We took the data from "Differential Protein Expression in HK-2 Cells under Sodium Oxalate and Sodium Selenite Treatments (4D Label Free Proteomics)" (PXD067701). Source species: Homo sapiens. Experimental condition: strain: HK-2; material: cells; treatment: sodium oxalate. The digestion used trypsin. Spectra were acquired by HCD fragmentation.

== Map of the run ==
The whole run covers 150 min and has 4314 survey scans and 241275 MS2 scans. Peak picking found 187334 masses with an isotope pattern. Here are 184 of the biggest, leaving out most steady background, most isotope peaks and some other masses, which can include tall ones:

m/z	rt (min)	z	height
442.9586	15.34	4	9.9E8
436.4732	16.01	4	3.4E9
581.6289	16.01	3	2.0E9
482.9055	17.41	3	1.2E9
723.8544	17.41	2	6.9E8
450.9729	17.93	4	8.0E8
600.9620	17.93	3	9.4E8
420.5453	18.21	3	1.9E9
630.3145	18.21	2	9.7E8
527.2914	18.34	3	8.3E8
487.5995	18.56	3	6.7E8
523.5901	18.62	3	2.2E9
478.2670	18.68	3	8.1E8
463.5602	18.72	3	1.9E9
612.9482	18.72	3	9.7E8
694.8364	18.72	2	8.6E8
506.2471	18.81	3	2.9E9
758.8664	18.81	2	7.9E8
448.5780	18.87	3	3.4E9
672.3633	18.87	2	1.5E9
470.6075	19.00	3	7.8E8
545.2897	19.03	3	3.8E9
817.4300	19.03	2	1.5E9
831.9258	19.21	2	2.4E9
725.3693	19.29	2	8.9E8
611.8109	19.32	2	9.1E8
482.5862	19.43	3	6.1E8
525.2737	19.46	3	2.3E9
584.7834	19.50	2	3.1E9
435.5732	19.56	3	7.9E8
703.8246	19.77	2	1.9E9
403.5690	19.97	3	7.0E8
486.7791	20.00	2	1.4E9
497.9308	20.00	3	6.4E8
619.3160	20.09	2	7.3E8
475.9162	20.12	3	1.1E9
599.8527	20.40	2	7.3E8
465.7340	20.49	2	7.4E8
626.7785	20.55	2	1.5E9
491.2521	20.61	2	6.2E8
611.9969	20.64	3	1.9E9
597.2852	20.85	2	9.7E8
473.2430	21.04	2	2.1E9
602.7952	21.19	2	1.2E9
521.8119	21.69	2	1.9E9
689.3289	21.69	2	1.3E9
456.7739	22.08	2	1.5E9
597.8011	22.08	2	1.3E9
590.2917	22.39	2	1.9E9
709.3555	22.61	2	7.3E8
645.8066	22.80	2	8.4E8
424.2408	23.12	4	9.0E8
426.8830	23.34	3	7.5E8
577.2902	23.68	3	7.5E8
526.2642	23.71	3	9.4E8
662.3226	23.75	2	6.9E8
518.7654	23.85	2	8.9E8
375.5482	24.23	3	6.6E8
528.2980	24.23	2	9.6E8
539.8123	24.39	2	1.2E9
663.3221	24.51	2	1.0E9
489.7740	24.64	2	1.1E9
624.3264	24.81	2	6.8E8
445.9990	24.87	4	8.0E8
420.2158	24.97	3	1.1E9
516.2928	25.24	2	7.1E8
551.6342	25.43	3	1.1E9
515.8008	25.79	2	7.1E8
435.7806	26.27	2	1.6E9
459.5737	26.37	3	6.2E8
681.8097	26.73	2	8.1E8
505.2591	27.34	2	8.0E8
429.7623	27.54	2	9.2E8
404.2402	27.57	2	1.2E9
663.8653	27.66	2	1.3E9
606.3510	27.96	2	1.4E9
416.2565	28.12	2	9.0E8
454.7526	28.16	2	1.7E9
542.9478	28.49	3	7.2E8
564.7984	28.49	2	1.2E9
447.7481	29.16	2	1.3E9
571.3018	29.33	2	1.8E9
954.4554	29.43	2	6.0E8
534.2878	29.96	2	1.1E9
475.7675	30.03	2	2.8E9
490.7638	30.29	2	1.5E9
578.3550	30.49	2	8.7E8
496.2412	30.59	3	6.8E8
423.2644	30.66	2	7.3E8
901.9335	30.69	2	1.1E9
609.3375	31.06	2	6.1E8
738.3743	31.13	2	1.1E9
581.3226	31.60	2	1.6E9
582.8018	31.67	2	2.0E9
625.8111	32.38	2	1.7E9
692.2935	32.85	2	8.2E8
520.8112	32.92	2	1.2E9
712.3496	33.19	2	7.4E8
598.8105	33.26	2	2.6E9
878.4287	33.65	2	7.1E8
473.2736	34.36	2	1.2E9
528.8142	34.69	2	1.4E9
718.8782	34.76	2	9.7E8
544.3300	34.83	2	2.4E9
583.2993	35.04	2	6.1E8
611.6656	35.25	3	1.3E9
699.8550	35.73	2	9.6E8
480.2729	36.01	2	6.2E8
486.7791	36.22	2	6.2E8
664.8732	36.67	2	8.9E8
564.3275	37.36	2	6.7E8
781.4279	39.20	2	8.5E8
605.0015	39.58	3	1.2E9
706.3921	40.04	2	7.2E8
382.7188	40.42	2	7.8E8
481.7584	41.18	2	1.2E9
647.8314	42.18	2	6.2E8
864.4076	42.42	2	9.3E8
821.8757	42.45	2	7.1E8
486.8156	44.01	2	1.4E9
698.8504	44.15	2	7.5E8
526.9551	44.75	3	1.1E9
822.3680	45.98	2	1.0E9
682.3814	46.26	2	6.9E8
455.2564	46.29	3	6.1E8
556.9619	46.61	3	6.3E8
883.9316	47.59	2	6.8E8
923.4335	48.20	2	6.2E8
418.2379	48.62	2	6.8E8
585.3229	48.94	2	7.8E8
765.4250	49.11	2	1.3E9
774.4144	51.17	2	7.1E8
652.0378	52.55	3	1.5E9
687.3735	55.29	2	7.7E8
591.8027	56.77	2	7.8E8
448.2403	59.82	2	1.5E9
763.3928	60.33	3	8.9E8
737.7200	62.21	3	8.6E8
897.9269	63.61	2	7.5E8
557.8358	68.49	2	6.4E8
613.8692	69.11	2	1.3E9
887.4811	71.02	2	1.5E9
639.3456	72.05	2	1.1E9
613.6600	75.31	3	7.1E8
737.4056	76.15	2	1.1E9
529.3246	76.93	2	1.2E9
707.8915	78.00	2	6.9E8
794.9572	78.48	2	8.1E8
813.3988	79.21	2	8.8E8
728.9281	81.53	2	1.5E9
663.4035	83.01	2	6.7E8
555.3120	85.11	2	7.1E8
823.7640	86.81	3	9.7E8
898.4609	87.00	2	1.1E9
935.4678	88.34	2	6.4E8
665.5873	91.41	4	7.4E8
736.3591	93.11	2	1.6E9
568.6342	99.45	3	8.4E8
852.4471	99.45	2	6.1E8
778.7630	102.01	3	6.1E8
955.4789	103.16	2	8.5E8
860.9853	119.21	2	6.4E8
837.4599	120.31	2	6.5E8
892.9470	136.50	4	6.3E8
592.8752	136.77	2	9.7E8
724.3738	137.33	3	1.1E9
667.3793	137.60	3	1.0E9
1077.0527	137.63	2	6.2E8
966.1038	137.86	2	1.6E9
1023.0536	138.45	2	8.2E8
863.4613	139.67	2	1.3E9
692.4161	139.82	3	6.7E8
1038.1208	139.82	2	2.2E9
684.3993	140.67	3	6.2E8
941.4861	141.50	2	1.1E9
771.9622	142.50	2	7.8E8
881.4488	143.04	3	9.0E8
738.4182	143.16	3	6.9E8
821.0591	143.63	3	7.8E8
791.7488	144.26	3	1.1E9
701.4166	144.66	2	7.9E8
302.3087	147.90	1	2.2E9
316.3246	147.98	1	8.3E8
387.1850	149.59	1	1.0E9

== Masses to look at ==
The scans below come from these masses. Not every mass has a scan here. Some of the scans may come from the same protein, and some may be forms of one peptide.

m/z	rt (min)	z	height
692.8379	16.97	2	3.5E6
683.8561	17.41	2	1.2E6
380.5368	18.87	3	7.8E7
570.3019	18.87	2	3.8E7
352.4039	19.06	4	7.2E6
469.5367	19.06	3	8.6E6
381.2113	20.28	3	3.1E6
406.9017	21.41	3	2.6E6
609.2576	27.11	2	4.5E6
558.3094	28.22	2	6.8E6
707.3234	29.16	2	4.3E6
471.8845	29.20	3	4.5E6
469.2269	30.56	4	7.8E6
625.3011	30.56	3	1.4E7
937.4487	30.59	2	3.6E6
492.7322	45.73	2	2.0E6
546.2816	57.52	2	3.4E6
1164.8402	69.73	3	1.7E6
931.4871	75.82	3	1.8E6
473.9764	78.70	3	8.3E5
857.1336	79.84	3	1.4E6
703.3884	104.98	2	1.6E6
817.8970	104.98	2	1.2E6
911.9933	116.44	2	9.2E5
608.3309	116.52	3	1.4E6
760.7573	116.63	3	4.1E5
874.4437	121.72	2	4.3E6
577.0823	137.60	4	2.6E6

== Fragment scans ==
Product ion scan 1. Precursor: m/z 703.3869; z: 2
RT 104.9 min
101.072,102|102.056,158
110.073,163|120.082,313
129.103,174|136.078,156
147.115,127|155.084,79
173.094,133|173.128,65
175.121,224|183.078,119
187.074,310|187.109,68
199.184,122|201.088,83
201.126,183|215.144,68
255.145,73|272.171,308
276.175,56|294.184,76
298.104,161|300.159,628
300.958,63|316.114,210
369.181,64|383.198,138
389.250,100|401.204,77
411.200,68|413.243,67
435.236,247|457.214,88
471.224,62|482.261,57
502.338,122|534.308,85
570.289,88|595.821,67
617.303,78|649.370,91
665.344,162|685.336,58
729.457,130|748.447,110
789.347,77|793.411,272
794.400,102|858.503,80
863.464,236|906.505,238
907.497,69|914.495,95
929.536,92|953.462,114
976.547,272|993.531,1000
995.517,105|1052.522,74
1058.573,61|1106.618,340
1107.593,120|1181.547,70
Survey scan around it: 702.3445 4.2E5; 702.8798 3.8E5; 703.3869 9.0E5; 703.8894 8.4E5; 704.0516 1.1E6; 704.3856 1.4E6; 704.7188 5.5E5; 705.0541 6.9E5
Peaks accounted for:
  101.072 immonium Q
  136.078 immonium Y
  175.121 y1
  187.074 b2
  201.126 IS internal
  255.145 y2-NH3
  272.171 y2
  300.159 b3
  413.243 b4
  435.236 y3
  482.261 b5-H2O
  534.308 y4
  665.344 y5
  793.411 y6
  906.505 y7
  993.531 y8
  1106.618 y9
Match: DALISLQMVYPR
Probability: 99%

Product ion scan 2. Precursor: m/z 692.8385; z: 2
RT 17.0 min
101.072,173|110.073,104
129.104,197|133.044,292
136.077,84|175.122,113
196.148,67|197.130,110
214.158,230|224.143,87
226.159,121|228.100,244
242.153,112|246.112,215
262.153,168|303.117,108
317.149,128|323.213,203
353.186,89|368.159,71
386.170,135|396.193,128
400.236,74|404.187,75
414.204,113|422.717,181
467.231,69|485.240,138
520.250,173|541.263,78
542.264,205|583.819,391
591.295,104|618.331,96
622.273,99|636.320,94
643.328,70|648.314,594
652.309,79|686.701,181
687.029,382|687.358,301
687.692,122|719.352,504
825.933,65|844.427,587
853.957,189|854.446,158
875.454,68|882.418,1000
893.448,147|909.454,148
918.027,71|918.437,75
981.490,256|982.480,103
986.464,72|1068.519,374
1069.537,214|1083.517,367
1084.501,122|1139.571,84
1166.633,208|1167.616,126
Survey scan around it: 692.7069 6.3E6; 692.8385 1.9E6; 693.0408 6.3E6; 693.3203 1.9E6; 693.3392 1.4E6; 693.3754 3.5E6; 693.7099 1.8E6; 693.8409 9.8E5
Peaks accounted for:
  136.077 immonium Y
  175.122 y1
  228.100 b3-H2O
  246.112 b3
  262.153 y2
  317.149 b4
  386.170 b5-H2O
  404.187 b5
  485.240 b6-H2O
  520.250 y6
  591.295 y7
  648.314 y8
  719.352 y9
  882.418 y10
  981.490 y11
  1068.519 y12
Match: SSAASVYAGAGGSGSR
Probability: 99%

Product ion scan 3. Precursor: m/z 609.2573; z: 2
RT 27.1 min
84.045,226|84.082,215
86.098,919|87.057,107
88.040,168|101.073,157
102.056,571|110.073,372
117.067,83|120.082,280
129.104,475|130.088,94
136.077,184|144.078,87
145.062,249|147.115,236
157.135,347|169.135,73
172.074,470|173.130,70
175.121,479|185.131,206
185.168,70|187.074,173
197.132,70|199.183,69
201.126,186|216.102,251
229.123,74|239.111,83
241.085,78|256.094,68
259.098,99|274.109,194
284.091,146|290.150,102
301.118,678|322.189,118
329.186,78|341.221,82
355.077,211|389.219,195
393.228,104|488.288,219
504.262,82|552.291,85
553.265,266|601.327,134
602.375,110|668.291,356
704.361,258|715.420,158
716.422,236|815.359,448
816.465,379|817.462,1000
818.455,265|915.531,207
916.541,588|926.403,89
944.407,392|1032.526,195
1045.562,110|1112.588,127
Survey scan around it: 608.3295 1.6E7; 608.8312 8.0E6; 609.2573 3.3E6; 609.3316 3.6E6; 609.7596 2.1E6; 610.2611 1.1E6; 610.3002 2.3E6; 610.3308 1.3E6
Peaks accounted for:
  84.045 immonium E-H2O
  88.040 immonium D
  102.056 immonium E
  117.067 a2
  120.082 immonium F
  145.062 b2
  175.121 y1
  256.094 b3-H2O
  274.109 b3
  322.189 y2
  393.228 y3
  553.265 y4
  668.291 y5
  815.359 y6
  926.403 y7-H2O
  944.407 y7
Match: SGEEFDC[+57.0215]AFR
Probability: 99%

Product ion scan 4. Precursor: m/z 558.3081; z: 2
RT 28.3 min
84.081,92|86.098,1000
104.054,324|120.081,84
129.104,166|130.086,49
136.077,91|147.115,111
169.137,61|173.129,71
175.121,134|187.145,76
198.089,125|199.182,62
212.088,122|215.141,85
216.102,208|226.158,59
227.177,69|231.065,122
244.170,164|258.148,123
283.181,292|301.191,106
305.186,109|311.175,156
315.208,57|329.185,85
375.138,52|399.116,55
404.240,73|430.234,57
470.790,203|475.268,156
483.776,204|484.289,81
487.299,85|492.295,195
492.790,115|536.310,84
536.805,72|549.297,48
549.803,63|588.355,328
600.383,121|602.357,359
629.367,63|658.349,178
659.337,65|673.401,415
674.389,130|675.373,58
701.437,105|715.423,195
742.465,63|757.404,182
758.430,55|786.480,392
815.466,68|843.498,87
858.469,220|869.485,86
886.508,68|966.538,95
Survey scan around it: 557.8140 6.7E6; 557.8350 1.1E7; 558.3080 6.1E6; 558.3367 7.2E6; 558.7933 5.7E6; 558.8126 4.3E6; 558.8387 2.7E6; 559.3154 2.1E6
Peaks accounted for:
  84.081 immonium K-NH3
  86.098 immonium L/I
  129.104 y1-H2O
  130.086 y1-NH3
  147.115 y1
  226.158 y2-H2O
  244.170 y2
  258.148 b3
  315.208 y3
  430.234 y4
  549.297 precursor-H2O(2+)
  549.803 precursor-NH3(2+)
  658.349 y6
  757.404 y7
  858.469 y8
Match: SGLTVEVDAPK
Probability: 99%

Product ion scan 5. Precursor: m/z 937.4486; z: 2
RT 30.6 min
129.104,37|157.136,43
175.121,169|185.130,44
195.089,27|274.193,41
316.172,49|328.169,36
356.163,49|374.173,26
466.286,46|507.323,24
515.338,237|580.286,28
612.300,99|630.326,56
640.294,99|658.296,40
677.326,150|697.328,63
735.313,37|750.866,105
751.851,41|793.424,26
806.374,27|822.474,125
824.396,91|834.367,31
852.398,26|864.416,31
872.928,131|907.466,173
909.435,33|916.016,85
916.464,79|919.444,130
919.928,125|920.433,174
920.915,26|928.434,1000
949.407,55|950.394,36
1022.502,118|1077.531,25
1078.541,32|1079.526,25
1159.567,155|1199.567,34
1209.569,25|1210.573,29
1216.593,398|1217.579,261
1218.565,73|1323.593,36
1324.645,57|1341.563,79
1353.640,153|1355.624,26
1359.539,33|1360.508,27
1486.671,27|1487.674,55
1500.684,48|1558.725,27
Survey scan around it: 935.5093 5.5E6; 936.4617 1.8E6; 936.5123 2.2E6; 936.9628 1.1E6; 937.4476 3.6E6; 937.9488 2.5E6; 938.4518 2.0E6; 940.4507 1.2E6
Peaks accounted for:
  175.121 y1
  195.089 HG internal
  274.193 y2
  356.163 b3-H2O
  374.173 b3
  515.338 y4
  580.286 y9(2+)
  640.294 b5-H2O
  658.296 b5
  677.326 y11(2+)
  697.328 b6-H2O
  735.313 b12-H2O(2+)
  750.866 y12(2+)
  793.424 y6
  824.396 y13(2+)
  834.367 b7-H2O
  852.398 b7
  864.416 y14-NH3(2+)
  872.928 y14(2+)
  907.466 y7
  928.434 precursor-H2O(2+)
  949.407 b8-H2O
  1022.502 y8
  1159.567 y9
  1199.567 y10-NH3
  1216.593 y10
  1341.563 b11-H2O
  1353.640 y11
  1359.539 b11
  1500.684 y12
Match: EPFFHGHDNYDQLVR
Probability: 99%

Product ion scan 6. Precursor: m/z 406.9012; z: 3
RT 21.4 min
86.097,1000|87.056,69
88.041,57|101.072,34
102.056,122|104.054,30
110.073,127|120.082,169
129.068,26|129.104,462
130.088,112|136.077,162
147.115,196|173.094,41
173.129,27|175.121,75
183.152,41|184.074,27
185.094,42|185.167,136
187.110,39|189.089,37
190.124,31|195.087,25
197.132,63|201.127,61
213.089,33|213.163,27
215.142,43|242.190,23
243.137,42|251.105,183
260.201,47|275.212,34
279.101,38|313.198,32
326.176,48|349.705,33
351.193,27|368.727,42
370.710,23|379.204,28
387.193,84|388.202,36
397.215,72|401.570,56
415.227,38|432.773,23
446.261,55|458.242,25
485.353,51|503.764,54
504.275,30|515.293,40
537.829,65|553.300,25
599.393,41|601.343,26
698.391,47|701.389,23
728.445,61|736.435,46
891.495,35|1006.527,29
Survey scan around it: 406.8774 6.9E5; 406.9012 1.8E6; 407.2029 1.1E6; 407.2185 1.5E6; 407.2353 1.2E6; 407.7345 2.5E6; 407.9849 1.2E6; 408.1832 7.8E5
Peaks accounted for:
  86.097 immonium L/I
  87.056 immonium N
  88.041 immonium D
  102.056 immonium E
  129.104 y1-H2O
  130.088 y1-NH3
  136.077 immonium Y
  147.115 y1
  185.167 a2
  213.163 b2
  275.212 y2
  446.261 y7(2+)
  485.353 y4
  503.764 y8(2+)
  553.300 y9(2+)
  599.393 y5
  728.445 y6
  891.495 y7
  1006.527 y8
Match: IVDYENPLKK
Probability: 99%

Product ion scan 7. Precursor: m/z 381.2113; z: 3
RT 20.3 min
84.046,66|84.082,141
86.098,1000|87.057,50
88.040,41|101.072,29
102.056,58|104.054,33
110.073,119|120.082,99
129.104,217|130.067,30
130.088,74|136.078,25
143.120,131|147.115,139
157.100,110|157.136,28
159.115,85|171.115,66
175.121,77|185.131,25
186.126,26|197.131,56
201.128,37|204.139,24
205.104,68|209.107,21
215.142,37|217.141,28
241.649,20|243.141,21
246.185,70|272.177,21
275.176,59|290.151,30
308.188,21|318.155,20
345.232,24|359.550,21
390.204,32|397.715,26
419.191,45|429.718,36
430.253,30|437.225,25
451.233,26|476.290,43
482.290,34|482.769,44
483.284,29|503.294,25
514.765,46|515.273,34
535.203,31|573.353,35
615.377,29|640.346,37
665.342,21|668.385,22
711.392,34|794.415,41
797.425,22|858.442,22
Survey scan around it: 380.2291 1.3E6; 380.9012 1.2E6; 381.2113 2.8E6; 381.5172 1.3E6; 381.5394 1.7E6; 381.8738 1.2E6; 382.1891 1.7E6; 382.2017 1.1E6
Peaks accounted for:
  84.082 immonium K-NH3
  86.098 immonium L/I
  88.040 immonium D
  104.054 immonium M
  110.073 immonium H
  129.104 y1-H2O
  130.088 y1-NH3
  143.120 a2
  147.115 y1
  171.115 b2
  186.126 y2-H2O
  204.139 y2
  209.107 AH internal
  243.141 y5-H2O(2+)
  275.176 y3
  318.155 GIM[+15.9949] internal
  390.204 y4
  397.715 y8-CH4SO(2+)
  429.718 y8(2+)
  482.769 y10-CH4SO(2+)
  503.294 y5
  514.765 y10(2+)
  640.346 y6
  711.392 y7
  858.442 y8
Match: IGIM[+15.9949]AHIDAGK
Probability: 99%

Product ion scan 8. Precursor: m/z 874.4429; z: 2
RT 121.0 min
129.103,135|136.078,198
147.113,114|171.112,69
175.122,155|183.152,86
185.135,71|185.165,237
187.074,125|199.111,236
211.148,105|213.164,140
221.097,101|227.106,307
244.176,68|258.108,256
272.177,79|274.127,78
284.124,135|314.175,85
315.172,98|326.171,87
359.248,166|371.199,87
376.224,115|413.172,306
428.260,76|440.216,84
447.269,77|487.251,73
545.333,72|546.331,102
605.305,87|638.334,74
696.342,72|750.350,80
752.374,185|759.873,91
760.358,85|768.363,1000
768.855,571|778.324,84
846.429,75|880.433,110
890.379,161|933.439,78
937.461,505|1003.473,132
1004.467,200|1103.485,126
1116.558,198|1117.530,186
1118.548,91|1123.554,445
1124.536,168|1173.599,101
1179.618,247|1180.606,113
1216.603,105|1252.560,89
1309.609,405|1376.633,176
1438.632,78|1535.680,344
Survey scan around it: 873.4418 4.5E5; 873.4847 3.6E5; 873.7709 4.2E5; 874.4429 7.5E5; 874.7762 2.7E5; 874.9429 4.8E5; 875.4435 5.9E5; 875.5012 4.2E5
Peaks accounted for:
  175.122 y1
  185.165 a2
  213.164 b2
  284.124 PEG internal
  326.171 VPE internal
  605.305 y5
  752.374 y6
  768.363 y13(2+)
  880.433 y7
  937.461 y8
  1123.554 y9
  1252.560 y10
  1309.609 y11
  1438.632 y12
  1535.680 y13
Match: IVPEGEWGQFMDALR
Probability: 99%

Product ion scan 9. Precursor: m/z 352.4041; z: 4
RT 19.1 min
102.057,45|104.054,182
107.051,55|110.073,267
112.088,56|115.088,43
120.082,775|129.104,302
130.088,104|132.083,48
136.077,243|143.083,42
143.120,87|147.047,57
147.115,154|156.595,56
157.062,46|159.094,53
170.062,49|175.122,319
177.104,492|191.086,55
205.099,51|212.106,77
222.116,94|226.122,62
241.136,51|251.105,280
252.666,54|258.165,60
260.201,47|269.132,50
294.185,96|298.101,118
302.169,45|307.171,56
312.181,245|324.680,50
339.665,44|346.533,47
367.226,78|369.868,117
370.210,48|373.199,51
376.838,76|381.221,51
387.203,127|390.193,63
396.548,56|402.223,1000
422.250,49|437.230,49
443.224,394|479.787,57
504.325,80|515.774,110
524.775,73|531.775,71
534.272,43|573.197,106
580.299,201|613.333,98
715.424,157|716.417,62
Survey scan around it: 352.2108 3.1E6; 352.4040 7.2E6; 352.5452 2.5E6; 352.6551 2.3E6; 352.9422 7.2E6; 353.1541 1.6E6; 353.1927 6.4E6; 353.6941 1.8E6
Peaks accounted for:
  104.054 immonium M
  110.073 immonium H
  112.088 immonium R-NH3
  136.077 immonium Y
  156.595 y2(2+)
  175.122 y1
  222.116 y3(2+)
  251.105 a2
  307.171 y5(2+)
  312.181 y2
  376.838 y9(3+)
  443.224 y3
  613.333 y5
Match: DYC[+57.0215]HSMGIMHR
Probability: 95%

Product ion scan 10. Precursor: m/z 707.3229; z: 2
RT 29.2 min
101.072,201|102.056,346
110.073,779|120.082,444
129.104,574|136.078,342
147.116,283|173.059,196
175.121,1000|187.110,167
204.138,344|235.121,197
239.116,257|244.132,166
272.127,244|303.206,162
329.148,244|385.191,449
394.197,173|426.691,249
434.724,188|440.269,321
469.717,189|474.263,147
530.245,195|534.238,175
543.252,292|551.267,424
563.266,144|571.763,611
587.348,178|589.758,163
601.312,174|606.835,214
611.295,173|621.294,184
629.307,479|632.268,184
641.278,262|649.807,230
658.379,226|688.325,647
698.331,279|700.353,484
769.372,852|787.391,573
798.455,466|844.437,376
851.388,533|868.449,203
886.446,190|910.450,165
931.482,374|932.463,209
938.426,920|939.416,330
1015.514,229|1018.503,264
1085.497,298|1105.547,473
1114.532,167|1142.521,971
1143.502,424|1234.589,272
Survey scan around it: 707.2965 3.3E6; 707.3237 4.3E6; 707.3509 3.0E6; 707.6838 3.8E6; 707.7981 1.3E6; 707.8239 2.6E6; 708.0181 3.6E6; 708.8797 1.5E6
Peaks accounted for:
  110.073 immonium H
  120.082 immonium F
  136.078 immonium Y
  173.059 b2
  175.121 y1
  244.132 a3
  272.127 b3
  329.148 b4
  469.717 y7(2+)
  534.238 y4-NH3
  543.252 y8(2+)
  551.267 y4
  571.763 y9(2+)
  621.294 y10(2+)
  649.807 y11(2+)
  688.325 y5
  851.388 y6
  938.426 y7
  1085.497 y8
  1142.521 y9
Match: DGVGFSYHNFDR
Probability: 99%

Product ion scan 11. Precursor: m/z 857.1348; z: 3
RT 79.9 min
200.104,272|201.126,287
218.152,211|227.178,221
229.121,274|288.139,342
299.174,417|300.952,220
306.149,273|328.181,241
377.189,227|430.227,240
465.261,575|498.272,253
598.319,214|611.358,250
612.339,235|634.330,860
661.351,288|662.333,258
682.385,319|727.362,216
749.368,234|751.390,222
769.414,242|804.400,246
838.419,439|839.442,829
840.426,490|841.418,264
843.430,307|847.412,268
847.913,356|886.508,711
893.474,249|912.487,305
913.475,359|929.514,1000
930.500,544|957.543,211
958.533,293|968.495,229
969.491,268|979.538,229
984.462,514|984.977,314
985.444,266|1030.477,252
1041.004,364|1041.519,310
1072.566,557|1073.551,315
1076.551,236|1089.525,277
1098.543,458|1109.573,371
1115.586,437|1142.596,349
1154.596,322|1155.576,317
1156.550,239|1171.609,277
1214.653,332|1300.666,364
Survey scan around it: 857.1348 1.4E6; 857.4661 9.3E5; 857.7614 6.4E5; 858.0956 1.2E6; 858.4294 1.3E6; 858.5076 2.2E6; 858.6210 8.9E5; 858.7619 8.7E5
Peaks accounted for:
  201.126 y2-NH3
  218.152 y2
  299.174 b3
  465.261 y8(2+)
  498.272 b5
  611.358 b6
  661.351 y6
  839.442 b9-NH3
  912.487 y8-NH3
  913.475 b10
  929.514 y8
  1098.543 y10-NH3
  1115.586 y10
  1214.653 y11
Match: GLQAQIASSGLTVEVDAPK[+43.0058]SQDLAK
Probability: 40%
Runners-up: something else 60%

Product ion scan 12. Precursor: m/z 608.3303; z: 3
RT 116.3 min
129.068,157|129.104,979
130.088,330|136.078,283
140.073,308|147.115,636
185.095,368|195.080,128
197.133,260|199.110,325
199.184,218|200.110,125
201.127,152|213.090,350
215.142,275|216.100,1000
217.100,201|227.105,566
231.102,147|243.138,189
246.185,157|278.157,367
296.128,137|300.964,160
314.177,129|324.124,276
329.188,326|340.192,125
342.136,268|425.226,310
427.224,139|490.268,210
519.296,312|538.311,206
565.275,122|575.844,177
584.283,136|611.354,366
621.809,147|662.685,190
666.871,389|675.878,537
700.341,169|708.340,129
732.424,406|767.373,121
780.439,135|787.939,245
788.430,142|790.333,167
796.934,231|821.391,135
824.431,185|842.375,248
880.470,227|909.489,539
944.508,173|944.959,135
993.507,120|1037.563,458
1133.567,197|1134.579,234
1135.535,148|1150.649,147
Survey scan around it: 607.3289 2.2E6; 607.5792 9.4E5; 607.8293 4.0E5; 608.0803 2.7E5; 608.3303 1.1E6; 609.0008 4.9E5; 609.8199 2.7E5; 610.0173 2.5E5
Peaks accounted for:
  129.104 y1-H2O
  130.088 y1-NH3
  147.115 y1
  213.090 b2-H2O
  231.102 b2
  278.157 y2
  314.177 IEA internal
  342.136 b3-H2O
  425.226 y3
  519.296 y8(2+)
  538.311 y4
  575.844 y9(2+)
  611.354 y10(2+)
  666.871 y11-H2O(2+)
  675.878 y11(2+)
  732.424 y12(2+)
  780.439 y6
  787.939 y13-H2O(2+)
  788.430 y13-NH3(2+)
  796.934 y13(2+)
  909.489 y7
  1037.563 y8
  1150.649 y9
Match: ETEIEALKEELLFMK
Probability: 99%

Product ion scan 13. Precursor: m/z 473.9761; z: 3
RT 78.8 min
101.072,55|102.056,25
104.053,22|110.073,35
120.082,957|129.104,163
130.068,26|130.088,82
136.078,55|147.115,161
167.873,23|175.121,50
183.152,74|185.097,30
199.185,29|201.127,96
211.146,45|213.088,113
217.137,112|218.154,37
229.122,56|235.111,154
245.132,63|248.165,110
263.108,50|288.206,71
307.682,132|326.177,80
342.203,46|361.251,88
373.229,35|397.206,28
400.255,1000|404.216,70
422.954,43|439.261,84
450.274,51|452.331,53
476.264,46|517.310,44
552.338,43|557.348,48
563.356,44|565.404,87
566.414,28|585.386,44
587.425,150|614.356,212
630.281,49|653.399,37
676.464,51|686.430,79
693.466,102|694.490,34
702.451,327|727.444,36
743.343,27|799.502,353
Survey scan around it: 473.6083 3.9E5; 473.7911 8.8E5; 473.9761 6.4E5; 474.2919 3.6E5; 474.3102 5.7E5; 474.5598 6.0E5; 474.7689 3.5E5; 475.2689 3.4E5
Peaks accounted for:
  101.072 immonium Q
  102.056 immonium E
  129.104 y1-H2O
  130.088 y1-NH3
  147.115 y1
  201.127 y2-NH3
  218.154 y2
  307.682 y6(2+)
  404.216 y4
  452.331 b4
  517.310 y5
  565.404 b5
  614.356 y6
  693.466 b6
  727.444 y7
Match: KPLLLQLPIGEAK
Probability: 99%

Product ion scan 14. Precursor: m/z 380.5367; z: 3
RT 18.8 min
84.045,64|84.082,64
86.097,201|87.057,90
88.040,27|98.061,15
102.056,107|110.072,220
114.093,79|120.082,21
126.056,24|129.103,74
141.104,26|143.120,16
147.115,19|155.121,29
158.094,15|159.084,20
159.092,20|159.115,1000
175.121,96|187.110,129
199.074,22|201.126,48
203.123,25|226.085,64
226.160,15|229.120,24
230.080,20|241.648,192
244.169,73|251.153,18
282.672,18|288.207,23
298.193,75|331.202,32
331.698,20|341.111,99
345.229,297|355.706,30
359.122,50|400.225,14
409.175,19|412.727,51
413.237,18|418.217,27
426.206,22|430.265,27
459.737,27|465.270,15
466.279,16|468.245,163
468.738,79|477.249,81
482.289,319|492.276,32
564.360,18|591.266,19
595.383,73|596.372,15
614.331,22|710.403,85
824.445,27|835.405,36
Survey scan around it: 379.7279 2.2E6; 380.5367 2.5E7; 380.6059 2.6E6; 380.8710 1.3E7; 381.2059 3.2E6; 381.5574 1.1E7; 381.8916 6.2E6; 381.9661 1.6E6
Peaks accounted for:
  84.045 immonium E-H2O
  86.097 immonium L/I
  87.057 immonium N
  88.040 immonium D
  102.056 immonium E
  110.072 immonium H
  158.094 y1-NH3
  159.115 a2
  175.121 y1
  187.110 b2
  201.126 VE-CO internal
  229.120 VE internal
  230.080 ND internal
  241.648 y4(2+)
  251.153 IH internal
  288.207 y2
  298.193 y5(2+)
  341.111 END-H2O internal
  345.229 y3
  355.706 y6(2+)
  359.122 END internal
  412.727 y7(2+)
  468.245 y8-H2O(2+)
  468.738 y8-NH3(2+)
  477.249 y8(2+)
  482.289 y4
  710.403 y6
  824.445 y7
Match: SVENDIHGLR
Probability: 99%

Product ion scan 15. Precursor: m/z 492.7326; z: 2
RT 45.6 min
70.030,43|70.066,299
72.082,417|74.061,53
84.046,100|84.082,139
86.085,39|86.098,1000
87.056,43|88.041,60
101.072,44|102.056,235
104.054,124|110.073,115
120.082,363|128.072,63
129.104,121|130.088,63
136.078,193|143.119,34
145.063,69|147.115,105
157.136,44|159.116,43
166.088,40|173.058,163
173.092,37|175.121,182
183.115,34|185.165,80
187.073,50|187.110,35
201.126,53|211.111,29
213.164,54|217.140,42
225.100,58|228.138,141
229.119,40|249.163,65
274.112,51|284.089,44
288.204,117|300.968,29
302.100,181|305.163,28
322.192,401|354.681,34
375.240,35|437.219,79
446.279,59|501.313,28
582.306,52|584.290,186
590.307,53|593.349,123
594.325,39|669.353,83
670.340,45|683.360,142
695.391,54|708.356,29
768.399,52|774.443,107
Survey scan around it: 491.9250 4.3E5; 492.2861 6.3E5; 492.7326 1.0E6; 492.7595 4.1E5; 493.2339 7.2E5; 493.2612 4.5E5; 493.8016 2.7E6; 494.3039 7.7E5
Peaks accounted for:
  72.082 immonium V
  84.046 immonium E-H2O
  88.041 a1
  102.056 immonium E
  120.082 immonium F
  145.063 a2
  173.058 b2
  175.121 y1
  284.089 b3-H2O
  302.100 b3
  305.163 y2-NH3
  322.192 y2
  437.219 y3
  584.290 y4
  683.360 y5
Match: DGEVFDFR
Probability: 99%

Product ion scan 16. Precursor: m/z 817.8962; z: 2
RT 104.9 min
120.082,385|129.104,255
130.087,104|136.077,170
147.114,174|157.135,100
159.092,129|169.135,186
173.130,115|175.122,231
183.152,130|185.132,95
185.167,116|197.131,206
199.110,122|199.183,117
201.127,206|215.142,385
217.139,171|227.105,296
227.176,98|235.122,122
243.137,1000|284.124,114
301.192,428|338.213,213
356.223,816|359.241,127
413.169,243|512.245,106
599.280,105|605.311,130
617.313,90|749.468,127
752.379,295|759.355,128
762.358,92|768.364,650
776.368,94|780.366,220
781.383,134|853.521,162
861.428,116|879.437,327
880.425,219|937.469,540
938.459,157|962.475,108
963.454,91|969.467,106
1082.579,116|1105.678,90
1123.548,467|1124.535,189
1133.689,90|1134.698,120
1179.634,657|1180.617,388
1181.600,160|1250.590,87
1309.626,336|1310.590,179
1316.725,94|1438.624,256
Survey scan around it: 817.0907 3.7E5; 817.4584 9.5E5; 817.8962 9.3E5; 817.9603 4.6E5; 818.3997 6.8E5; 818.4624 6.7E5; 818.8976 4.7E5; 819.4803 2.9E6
Compared with scan 8, the neutral mass is about 113.09 Da lighter. Shared peaks include scan 8's y5, y6, y7, y8, y9, y11, y12 and y13(2+).
Peaks accounted for:
  120.082 immonium F
  159.092 immonium W
  169.135 a2
  175.122 y1
  197.131 b2
  284.124 PEG internal
  359.241 y3
  413.169 PEGE internal
  512.245 b5
  605.311 y5
  752.379 y6
  759.355 y13-H2O(2+)
  768.364 y13(2+)
  880.425 y7
  937.469 y8
  1123.548 y9
  1309.626 y11
  1438.624 y12
Match: VPEGEWGQFMDALR
Probability: 99%

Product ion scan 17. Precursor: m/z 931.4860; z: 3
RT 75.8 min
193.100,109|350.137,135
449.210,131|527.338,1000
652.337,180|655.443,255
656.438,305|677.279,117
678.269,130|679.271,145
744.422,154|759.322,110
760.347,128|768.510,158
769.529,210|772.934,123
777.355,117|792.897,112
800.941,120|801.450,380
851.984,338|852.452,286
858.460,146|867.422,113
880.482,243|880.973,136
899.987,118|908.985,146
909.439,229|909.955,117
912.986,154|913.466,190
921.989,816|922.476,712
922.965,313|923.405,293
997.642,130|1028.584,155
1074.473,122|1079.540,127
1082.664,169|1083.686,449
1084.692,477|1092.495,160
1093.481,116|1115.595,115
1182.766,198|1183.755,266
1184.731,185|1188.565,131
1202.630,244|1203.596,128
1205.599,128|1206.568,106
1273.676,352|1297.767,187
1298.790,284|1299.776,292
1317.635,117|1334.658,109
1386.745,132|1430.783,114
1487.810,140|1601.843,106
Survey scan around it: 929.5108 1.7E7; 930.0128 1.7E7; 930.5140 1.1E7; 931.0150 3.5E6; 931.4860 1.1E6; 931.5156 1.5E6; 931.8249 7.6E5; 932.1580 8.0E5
Peaks accounted for:
  858.460 y8
  1115.595 y11
  1202.630 y12
  1273.676 y13
  1386.745 y14
Match: NHEEEVK[+43.0058]GLQAQIASSGLTVEVDAPK
Probability: 30%
Runners-up: something else 70%

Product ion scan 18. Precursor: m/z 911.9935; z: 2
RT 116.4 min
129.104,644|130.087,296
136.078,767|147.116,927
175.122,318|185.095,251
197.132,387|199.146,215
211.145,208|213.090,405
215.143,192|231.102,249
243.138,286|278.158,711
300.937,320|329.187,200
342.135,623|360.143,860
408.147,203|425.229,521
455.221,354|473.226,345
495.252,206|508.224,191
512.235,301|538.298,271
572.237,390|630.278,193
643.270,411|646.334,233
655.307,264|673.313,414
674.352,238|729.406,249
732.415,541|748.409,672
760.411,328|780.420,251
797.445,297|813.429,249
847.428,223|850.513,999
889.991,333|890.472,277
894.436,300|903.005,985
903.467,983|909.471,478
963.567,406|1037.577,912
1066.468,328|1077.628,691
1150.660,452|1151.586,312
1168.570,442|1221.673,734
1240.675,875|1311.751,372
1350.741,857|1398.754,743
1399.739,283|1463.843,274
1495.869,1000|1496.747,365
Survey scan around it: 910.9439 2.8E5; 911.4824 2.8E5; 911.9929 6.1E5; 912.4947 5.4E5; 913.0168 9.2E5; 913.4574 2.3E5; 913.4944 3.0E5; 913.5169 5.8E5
Same neutral mass as scan 12, in a different charge state and at about the same time. Recurring here: scan 12's y1, y2, y3, y4, y7, y8, y9 and y12(2+).
Peaks accounted for:
  129.104 y1-H2O
  130.087 y1-NH3
  147.116 y1
  213.090 b2-H2O
  231.102 b2
  278.158 y2
  342.135 b3-H2O
  360.143 b3
  425.229 y3
  455.221 b4-H2O
  473.226 b4
  538.298 y4
  655.307 b6-H2O
  673.313 b6
  732.415 y12(2+)
  780.420 y6
  903.467 precursor-NH3(2+)
  909.471 y7
  1037.577 y8
  1150.660 y9
  1221.673 y10
  1350.741 y11
  1398.754 b12
  1463.843 y12
Match: ETEIEALKEELLFMK
Probability: 99%

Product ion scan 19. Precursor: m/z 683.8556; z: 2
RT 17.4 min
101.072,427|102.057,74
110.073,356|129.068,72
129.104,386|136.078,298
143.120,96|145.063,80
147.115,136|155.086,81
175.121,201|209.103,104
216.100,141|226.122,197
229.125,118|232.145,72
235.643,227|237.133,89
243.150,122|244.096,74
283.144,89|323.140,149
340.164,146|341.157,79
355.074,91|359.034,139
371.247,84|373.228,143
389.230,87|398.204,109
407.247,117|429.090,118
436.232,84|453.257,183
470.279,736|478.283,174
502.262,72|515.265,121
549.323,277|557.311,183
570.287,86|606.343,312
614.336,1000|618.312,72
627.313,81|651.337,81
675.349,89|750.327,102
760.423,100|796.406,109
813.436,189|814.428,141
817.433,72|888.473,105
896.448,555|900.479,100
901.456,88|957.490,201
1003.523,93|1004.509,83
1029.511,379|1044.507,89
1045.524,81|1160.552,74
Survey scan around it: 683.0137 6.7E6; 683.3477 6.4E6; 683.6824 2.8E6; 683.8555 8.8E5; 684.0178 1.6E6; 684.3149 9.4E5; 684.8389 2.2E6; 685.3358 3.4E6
Peaks accounted for:
  129.104 y1-H2O
  136.078 immonium Y
  147.115 y1
  627.313 y11(2+)
  896.448 y8
Match: IDNKPSIDSYSK
Probability: 35%
Runners-up: something else 65%

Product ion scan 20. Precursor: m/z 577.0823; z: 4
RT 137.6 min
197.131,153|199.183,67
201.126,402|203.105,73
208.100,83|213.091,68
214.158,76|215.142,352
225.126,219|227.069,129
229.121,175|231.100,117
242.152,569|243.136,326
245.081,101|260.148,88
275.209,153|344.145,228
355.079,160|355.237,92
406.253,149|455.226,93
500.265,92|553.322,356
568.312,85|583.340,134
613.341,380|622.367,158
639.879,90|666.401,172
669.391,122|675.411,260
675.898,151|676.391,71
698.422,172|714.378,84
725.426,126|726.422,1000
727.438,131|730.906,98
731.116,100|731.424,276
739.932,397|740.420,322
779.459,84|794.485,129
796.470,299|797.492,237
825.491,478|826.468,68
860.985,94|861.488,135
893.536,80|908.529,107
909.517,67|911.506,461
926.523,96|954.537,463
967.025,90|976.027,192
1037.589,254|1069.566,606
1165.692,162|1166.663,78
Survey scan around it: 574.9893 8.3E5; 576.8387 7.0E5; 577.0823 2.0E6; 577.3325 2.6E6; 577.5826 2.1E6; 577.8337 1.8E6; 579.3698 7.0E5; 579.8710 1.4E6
Peaks accounted for:
  214.158 a2
  225.126 b2-NH3
  242.152 b2
  275.209 y2
  355.237 b3
  406.253 y3
  553.322 y4
  568.312 b5-NH3
  583.340 y9(2+)
  639.879 y10(2+)
  666.401 y5
  675.411 y11(2+)
  714.378 b6
  730.906 y12-H2O(2+)
  739.932 y12(2+)
  796.470 y13(2+)
  860.985 y14(2+)
  861.488 y14(2+) isotope
  908.529 y7
  911.506 y15(2+)
  967.025 y16-H2O(2+)
  976.027 y16(2+)
  1037.589 y8
  1165.692 y9
Match: LQLETEIEALKEELLFMKK
Probability: 99%

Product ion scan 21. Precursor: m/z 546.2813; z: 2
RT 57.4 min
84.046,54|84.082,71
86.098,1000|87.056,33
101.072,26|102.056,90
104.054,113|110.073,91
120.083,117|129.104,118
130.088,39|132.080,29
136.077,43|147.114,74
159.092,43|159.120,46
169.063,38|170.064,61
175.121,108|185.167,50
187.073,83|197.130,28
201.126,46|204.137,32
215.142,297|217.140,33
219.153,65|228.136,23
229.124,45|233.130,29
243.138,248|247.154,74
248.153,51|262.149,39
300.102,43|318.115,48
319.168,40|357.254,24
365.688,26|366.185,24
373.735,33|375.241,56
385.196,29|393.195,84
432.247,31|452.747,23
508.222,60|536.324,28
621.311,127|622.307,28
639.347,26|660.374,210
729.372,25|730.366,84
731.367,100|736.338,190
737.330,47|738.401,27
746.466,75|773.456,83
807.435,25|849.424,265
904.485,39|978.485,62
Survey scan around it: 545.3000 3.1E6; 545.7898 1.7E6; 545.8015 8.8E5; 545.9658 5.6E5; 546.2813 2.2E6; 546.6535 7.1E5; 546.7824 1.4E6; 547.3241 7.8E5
Peaks accounted for:
  84.046 immonium E-H2O
  86.098 immonium L/I
  102.056 immonium E
  104.054 immonium M
  175.121 y1
  215.142 a2
  243.138 b2
  393.195 y3
  508.222 y4
  621.311 y5
  736.338 y6
  849.424 y7
Match: LEIDLDSMR
Probability: 99%

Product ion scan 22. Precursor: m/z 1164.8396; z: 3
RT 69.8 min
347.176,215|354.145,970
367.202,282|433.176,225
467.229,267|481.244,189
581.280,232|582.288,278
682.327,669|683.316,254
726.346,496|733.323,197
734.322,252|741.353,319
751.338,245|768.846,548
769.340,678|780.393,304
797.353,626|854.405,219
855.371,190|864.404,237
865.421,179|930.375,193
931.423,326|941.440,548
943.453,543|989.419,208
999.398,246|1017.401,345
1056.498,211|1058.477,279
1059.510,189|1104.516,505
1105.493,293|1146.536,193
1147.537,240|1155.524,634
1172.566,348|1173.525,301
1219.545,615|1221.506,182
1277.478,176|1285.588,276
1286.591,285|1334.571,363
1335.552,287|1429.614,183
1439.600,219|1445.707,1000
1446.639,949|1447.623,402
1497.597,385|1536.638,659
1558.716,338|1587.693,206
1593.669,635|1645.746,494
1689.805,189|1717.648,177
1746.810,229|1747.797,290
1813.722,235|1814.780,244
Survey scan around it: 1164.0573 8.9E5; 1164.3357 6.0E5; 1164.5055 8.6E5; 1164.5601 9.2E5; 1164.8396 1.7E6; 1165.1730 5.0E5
Peaks accounted for:
  367.202 y3
  768.846 y13(2+)
  865.421 y8-H2O
Match: YDN[+0.9840]QWFHGC[+57.0215]TSTGREDGHLWC[+57.0215]ATTQDYGK picked at isotope +1
Probability: 30%
Runners-up: GGFGGSRGGGGYGGSGDGYNGFGNDGGYGGGGPGYSGGSR 15%; YDNQ[+0.9840]WFHGC[+57.0215]TSTGREDGHLWC[+57.0215]ATTQDYGK picked at isotope +1 10%; YDNQWFHGC[+57.0215]TSTGREDGHLWC[+57.0215]ATTQ[+0.9840]DYGK picked at isotope +1 10%; something else 35%

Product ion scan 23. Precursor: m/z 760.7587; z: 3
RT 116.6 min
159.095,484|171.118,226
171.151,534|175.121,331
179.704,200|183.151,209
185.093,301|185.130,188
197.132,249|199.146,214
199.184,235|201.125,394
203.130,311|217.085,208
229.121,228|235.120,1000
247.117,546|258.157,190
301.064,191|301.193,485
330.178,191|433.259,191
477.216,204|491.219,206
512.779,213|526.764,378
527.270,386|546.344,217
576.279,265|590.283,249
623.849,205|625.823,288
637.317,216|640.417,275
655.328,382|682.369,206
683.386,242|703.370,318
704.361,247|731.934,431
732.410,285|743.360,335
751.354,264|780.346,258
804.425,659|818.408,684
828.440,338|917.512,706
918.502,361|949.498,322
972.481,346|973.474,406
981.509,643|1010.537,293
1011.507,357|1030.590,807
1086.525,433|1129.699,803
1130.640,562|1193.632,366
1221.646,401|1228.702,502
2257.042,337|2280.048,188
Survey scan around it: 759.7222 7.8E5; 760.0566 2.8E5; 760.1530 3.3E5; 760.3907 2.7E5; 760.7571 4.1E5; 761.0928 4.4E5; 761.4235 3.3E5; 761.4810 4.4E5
Peaks accounted for:
  175.121 y1
  433.259 PHVV internal
  526.764 b9(2+)
  527.270 b9(2+) isotope
  546.344 PHVVL internal
  576.279 b10(2+)
  590.283 b5
  625.823 b11(2+)
  655.328 PSEILD internal
  682.369 b12(2+)
  683.386 y12(2+)
  703.370 b6
  731.934 y13(2+)
  804.425 y7
  818.408 b7
  917.512 y8
  1010.537 y18(2+)
  1030.590 y9
  1228.702 y11
Match: YPSEILDPHVVLLTSDNVIR
Probability: 99%

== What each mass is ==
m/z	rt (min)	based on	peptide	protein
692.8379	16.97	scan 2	SSAASVYAGAGGSGSR	KRT18 (or a close relative)
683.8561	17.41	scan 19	IDNKPSIDSYSK (only a guess)	ABCB1, if the peptide is right
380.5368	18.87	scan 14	SVENDIHGLR	KRT18 (or a close relative)
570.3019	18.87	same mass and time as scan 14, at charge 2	SVENDIHGLR	KRT18 (or a close relative)
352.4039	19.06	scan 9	DYC[+57.0215]HSMGIMHR	CSNK2A1 (or a close relative)
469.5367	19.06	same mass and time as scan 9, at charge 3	DYC[+57.0215]HSMGIMHR	CSNK2A1 (or a close relative)
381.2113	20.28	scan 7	IGIM[+15.9949]AHIDAGK	GFM2
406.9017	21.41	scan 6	IVDYENPLKK	NCKAP1
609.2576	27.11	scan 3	SGEEFDC[+57.0215]AFR	NSUN2
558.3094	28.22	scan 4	SGLTVEVDAPK	KRT18 (or a close relative)
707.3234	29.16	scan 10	DGVGFSYHNFDR	MRC2
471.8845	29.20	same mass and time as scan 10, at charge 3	DGVGFSYHNFDR	MRC2
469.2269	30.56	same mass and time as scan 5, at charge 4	EPFFHGHDNYDQLVR	CSNK2A1
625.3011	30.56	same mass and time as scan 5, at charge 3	EPFFHGHDNYDQLVR	CSNK2A1
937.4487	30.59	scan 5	EPFFHGHDNYDQLVR	CSNK2A1
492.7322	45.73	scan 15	DGEVFDFR	NCKAP1
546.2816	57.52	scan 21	LEIDLDSMR	KRT18 (or a close relative)
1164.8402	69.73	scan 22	YDN[+0.9840]QWFHGC[+57.0215]TSTGREDGHLWC[+57.0215]ATTQDYGK picked at isotope +1 (only a guess)	MRC2, if the peptide is right
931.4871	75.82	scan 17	NHEEEVK[+43.0058]GLQAQIASSGLTVEVDAPK (only a guess)	KRT18 (or a close relative), if the peptide is right
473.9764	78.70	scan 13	KPLLLQLPIGEAK	GFM2
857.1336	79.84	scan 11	GLQAQIASSGLTVEVDAPK[+43.0058]SQDLAK (only a guess)	KRT18 (or a close relative), if the peptide is right
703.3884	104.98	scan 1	DALISLQMVYPR	NCKAP1
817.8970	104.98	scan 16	VPEGEWGQFMDALR	NSUN2
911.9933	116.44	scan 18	ETEIEALKEELLFMK	KRT18 (or a close relative)
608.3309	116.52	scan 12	ETEIEALKEELLFMK	KRT18 (or a close relative)
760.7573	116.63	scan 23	YPSEILDPHVVLLTSDNVIR	NUP88
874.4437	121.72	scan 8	IVPEGEWGQFMDALR	NSUN2
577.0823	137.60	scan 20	LQLETEIEALKEELLFMKK	KRT18 (or a close relative)

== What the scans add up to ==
- Scans 1, 6 and 15: 3 peptides of Nck-associated protein 1 (NCKAP1, Q9Y2A7). These scans cover residues 182-191, 205-216 and 477-484 of its 1128 residues.
- Scans 2, 4, 12, 14, 18, 20 and 21: 6 peptides of Keratin, type I cytoskeletal 18 (KRT18, P05783). These scans cover residues 30-45, 177-186, 197-215, 231-241 and 306-314 of its 430 residues. Scans 11 and 17 may belong here too.
- Scans 3, 8 and 16: 3 peptides of RNA cytosine C(5)-methyltransferase NSUN2 (NSUN2, Q08J23). These scans cover residues 57-71 and 593-602 of its 767 residues.
- Scans 5 and 9: 2 peptides of Casein kinase II subunit alpha (CSNK2A1, P68400). These scans cover residues 145-155 and 230-244 of its 391 residues. 1 of the peptides could also come from a close relative.
- Scans 7 and 13: 2 peptides of Ribosome-releasing factor 2, mitochondrial (GFM2, Q969S9). These scans cover residues 73-83 and 218-230 of its 779 residues.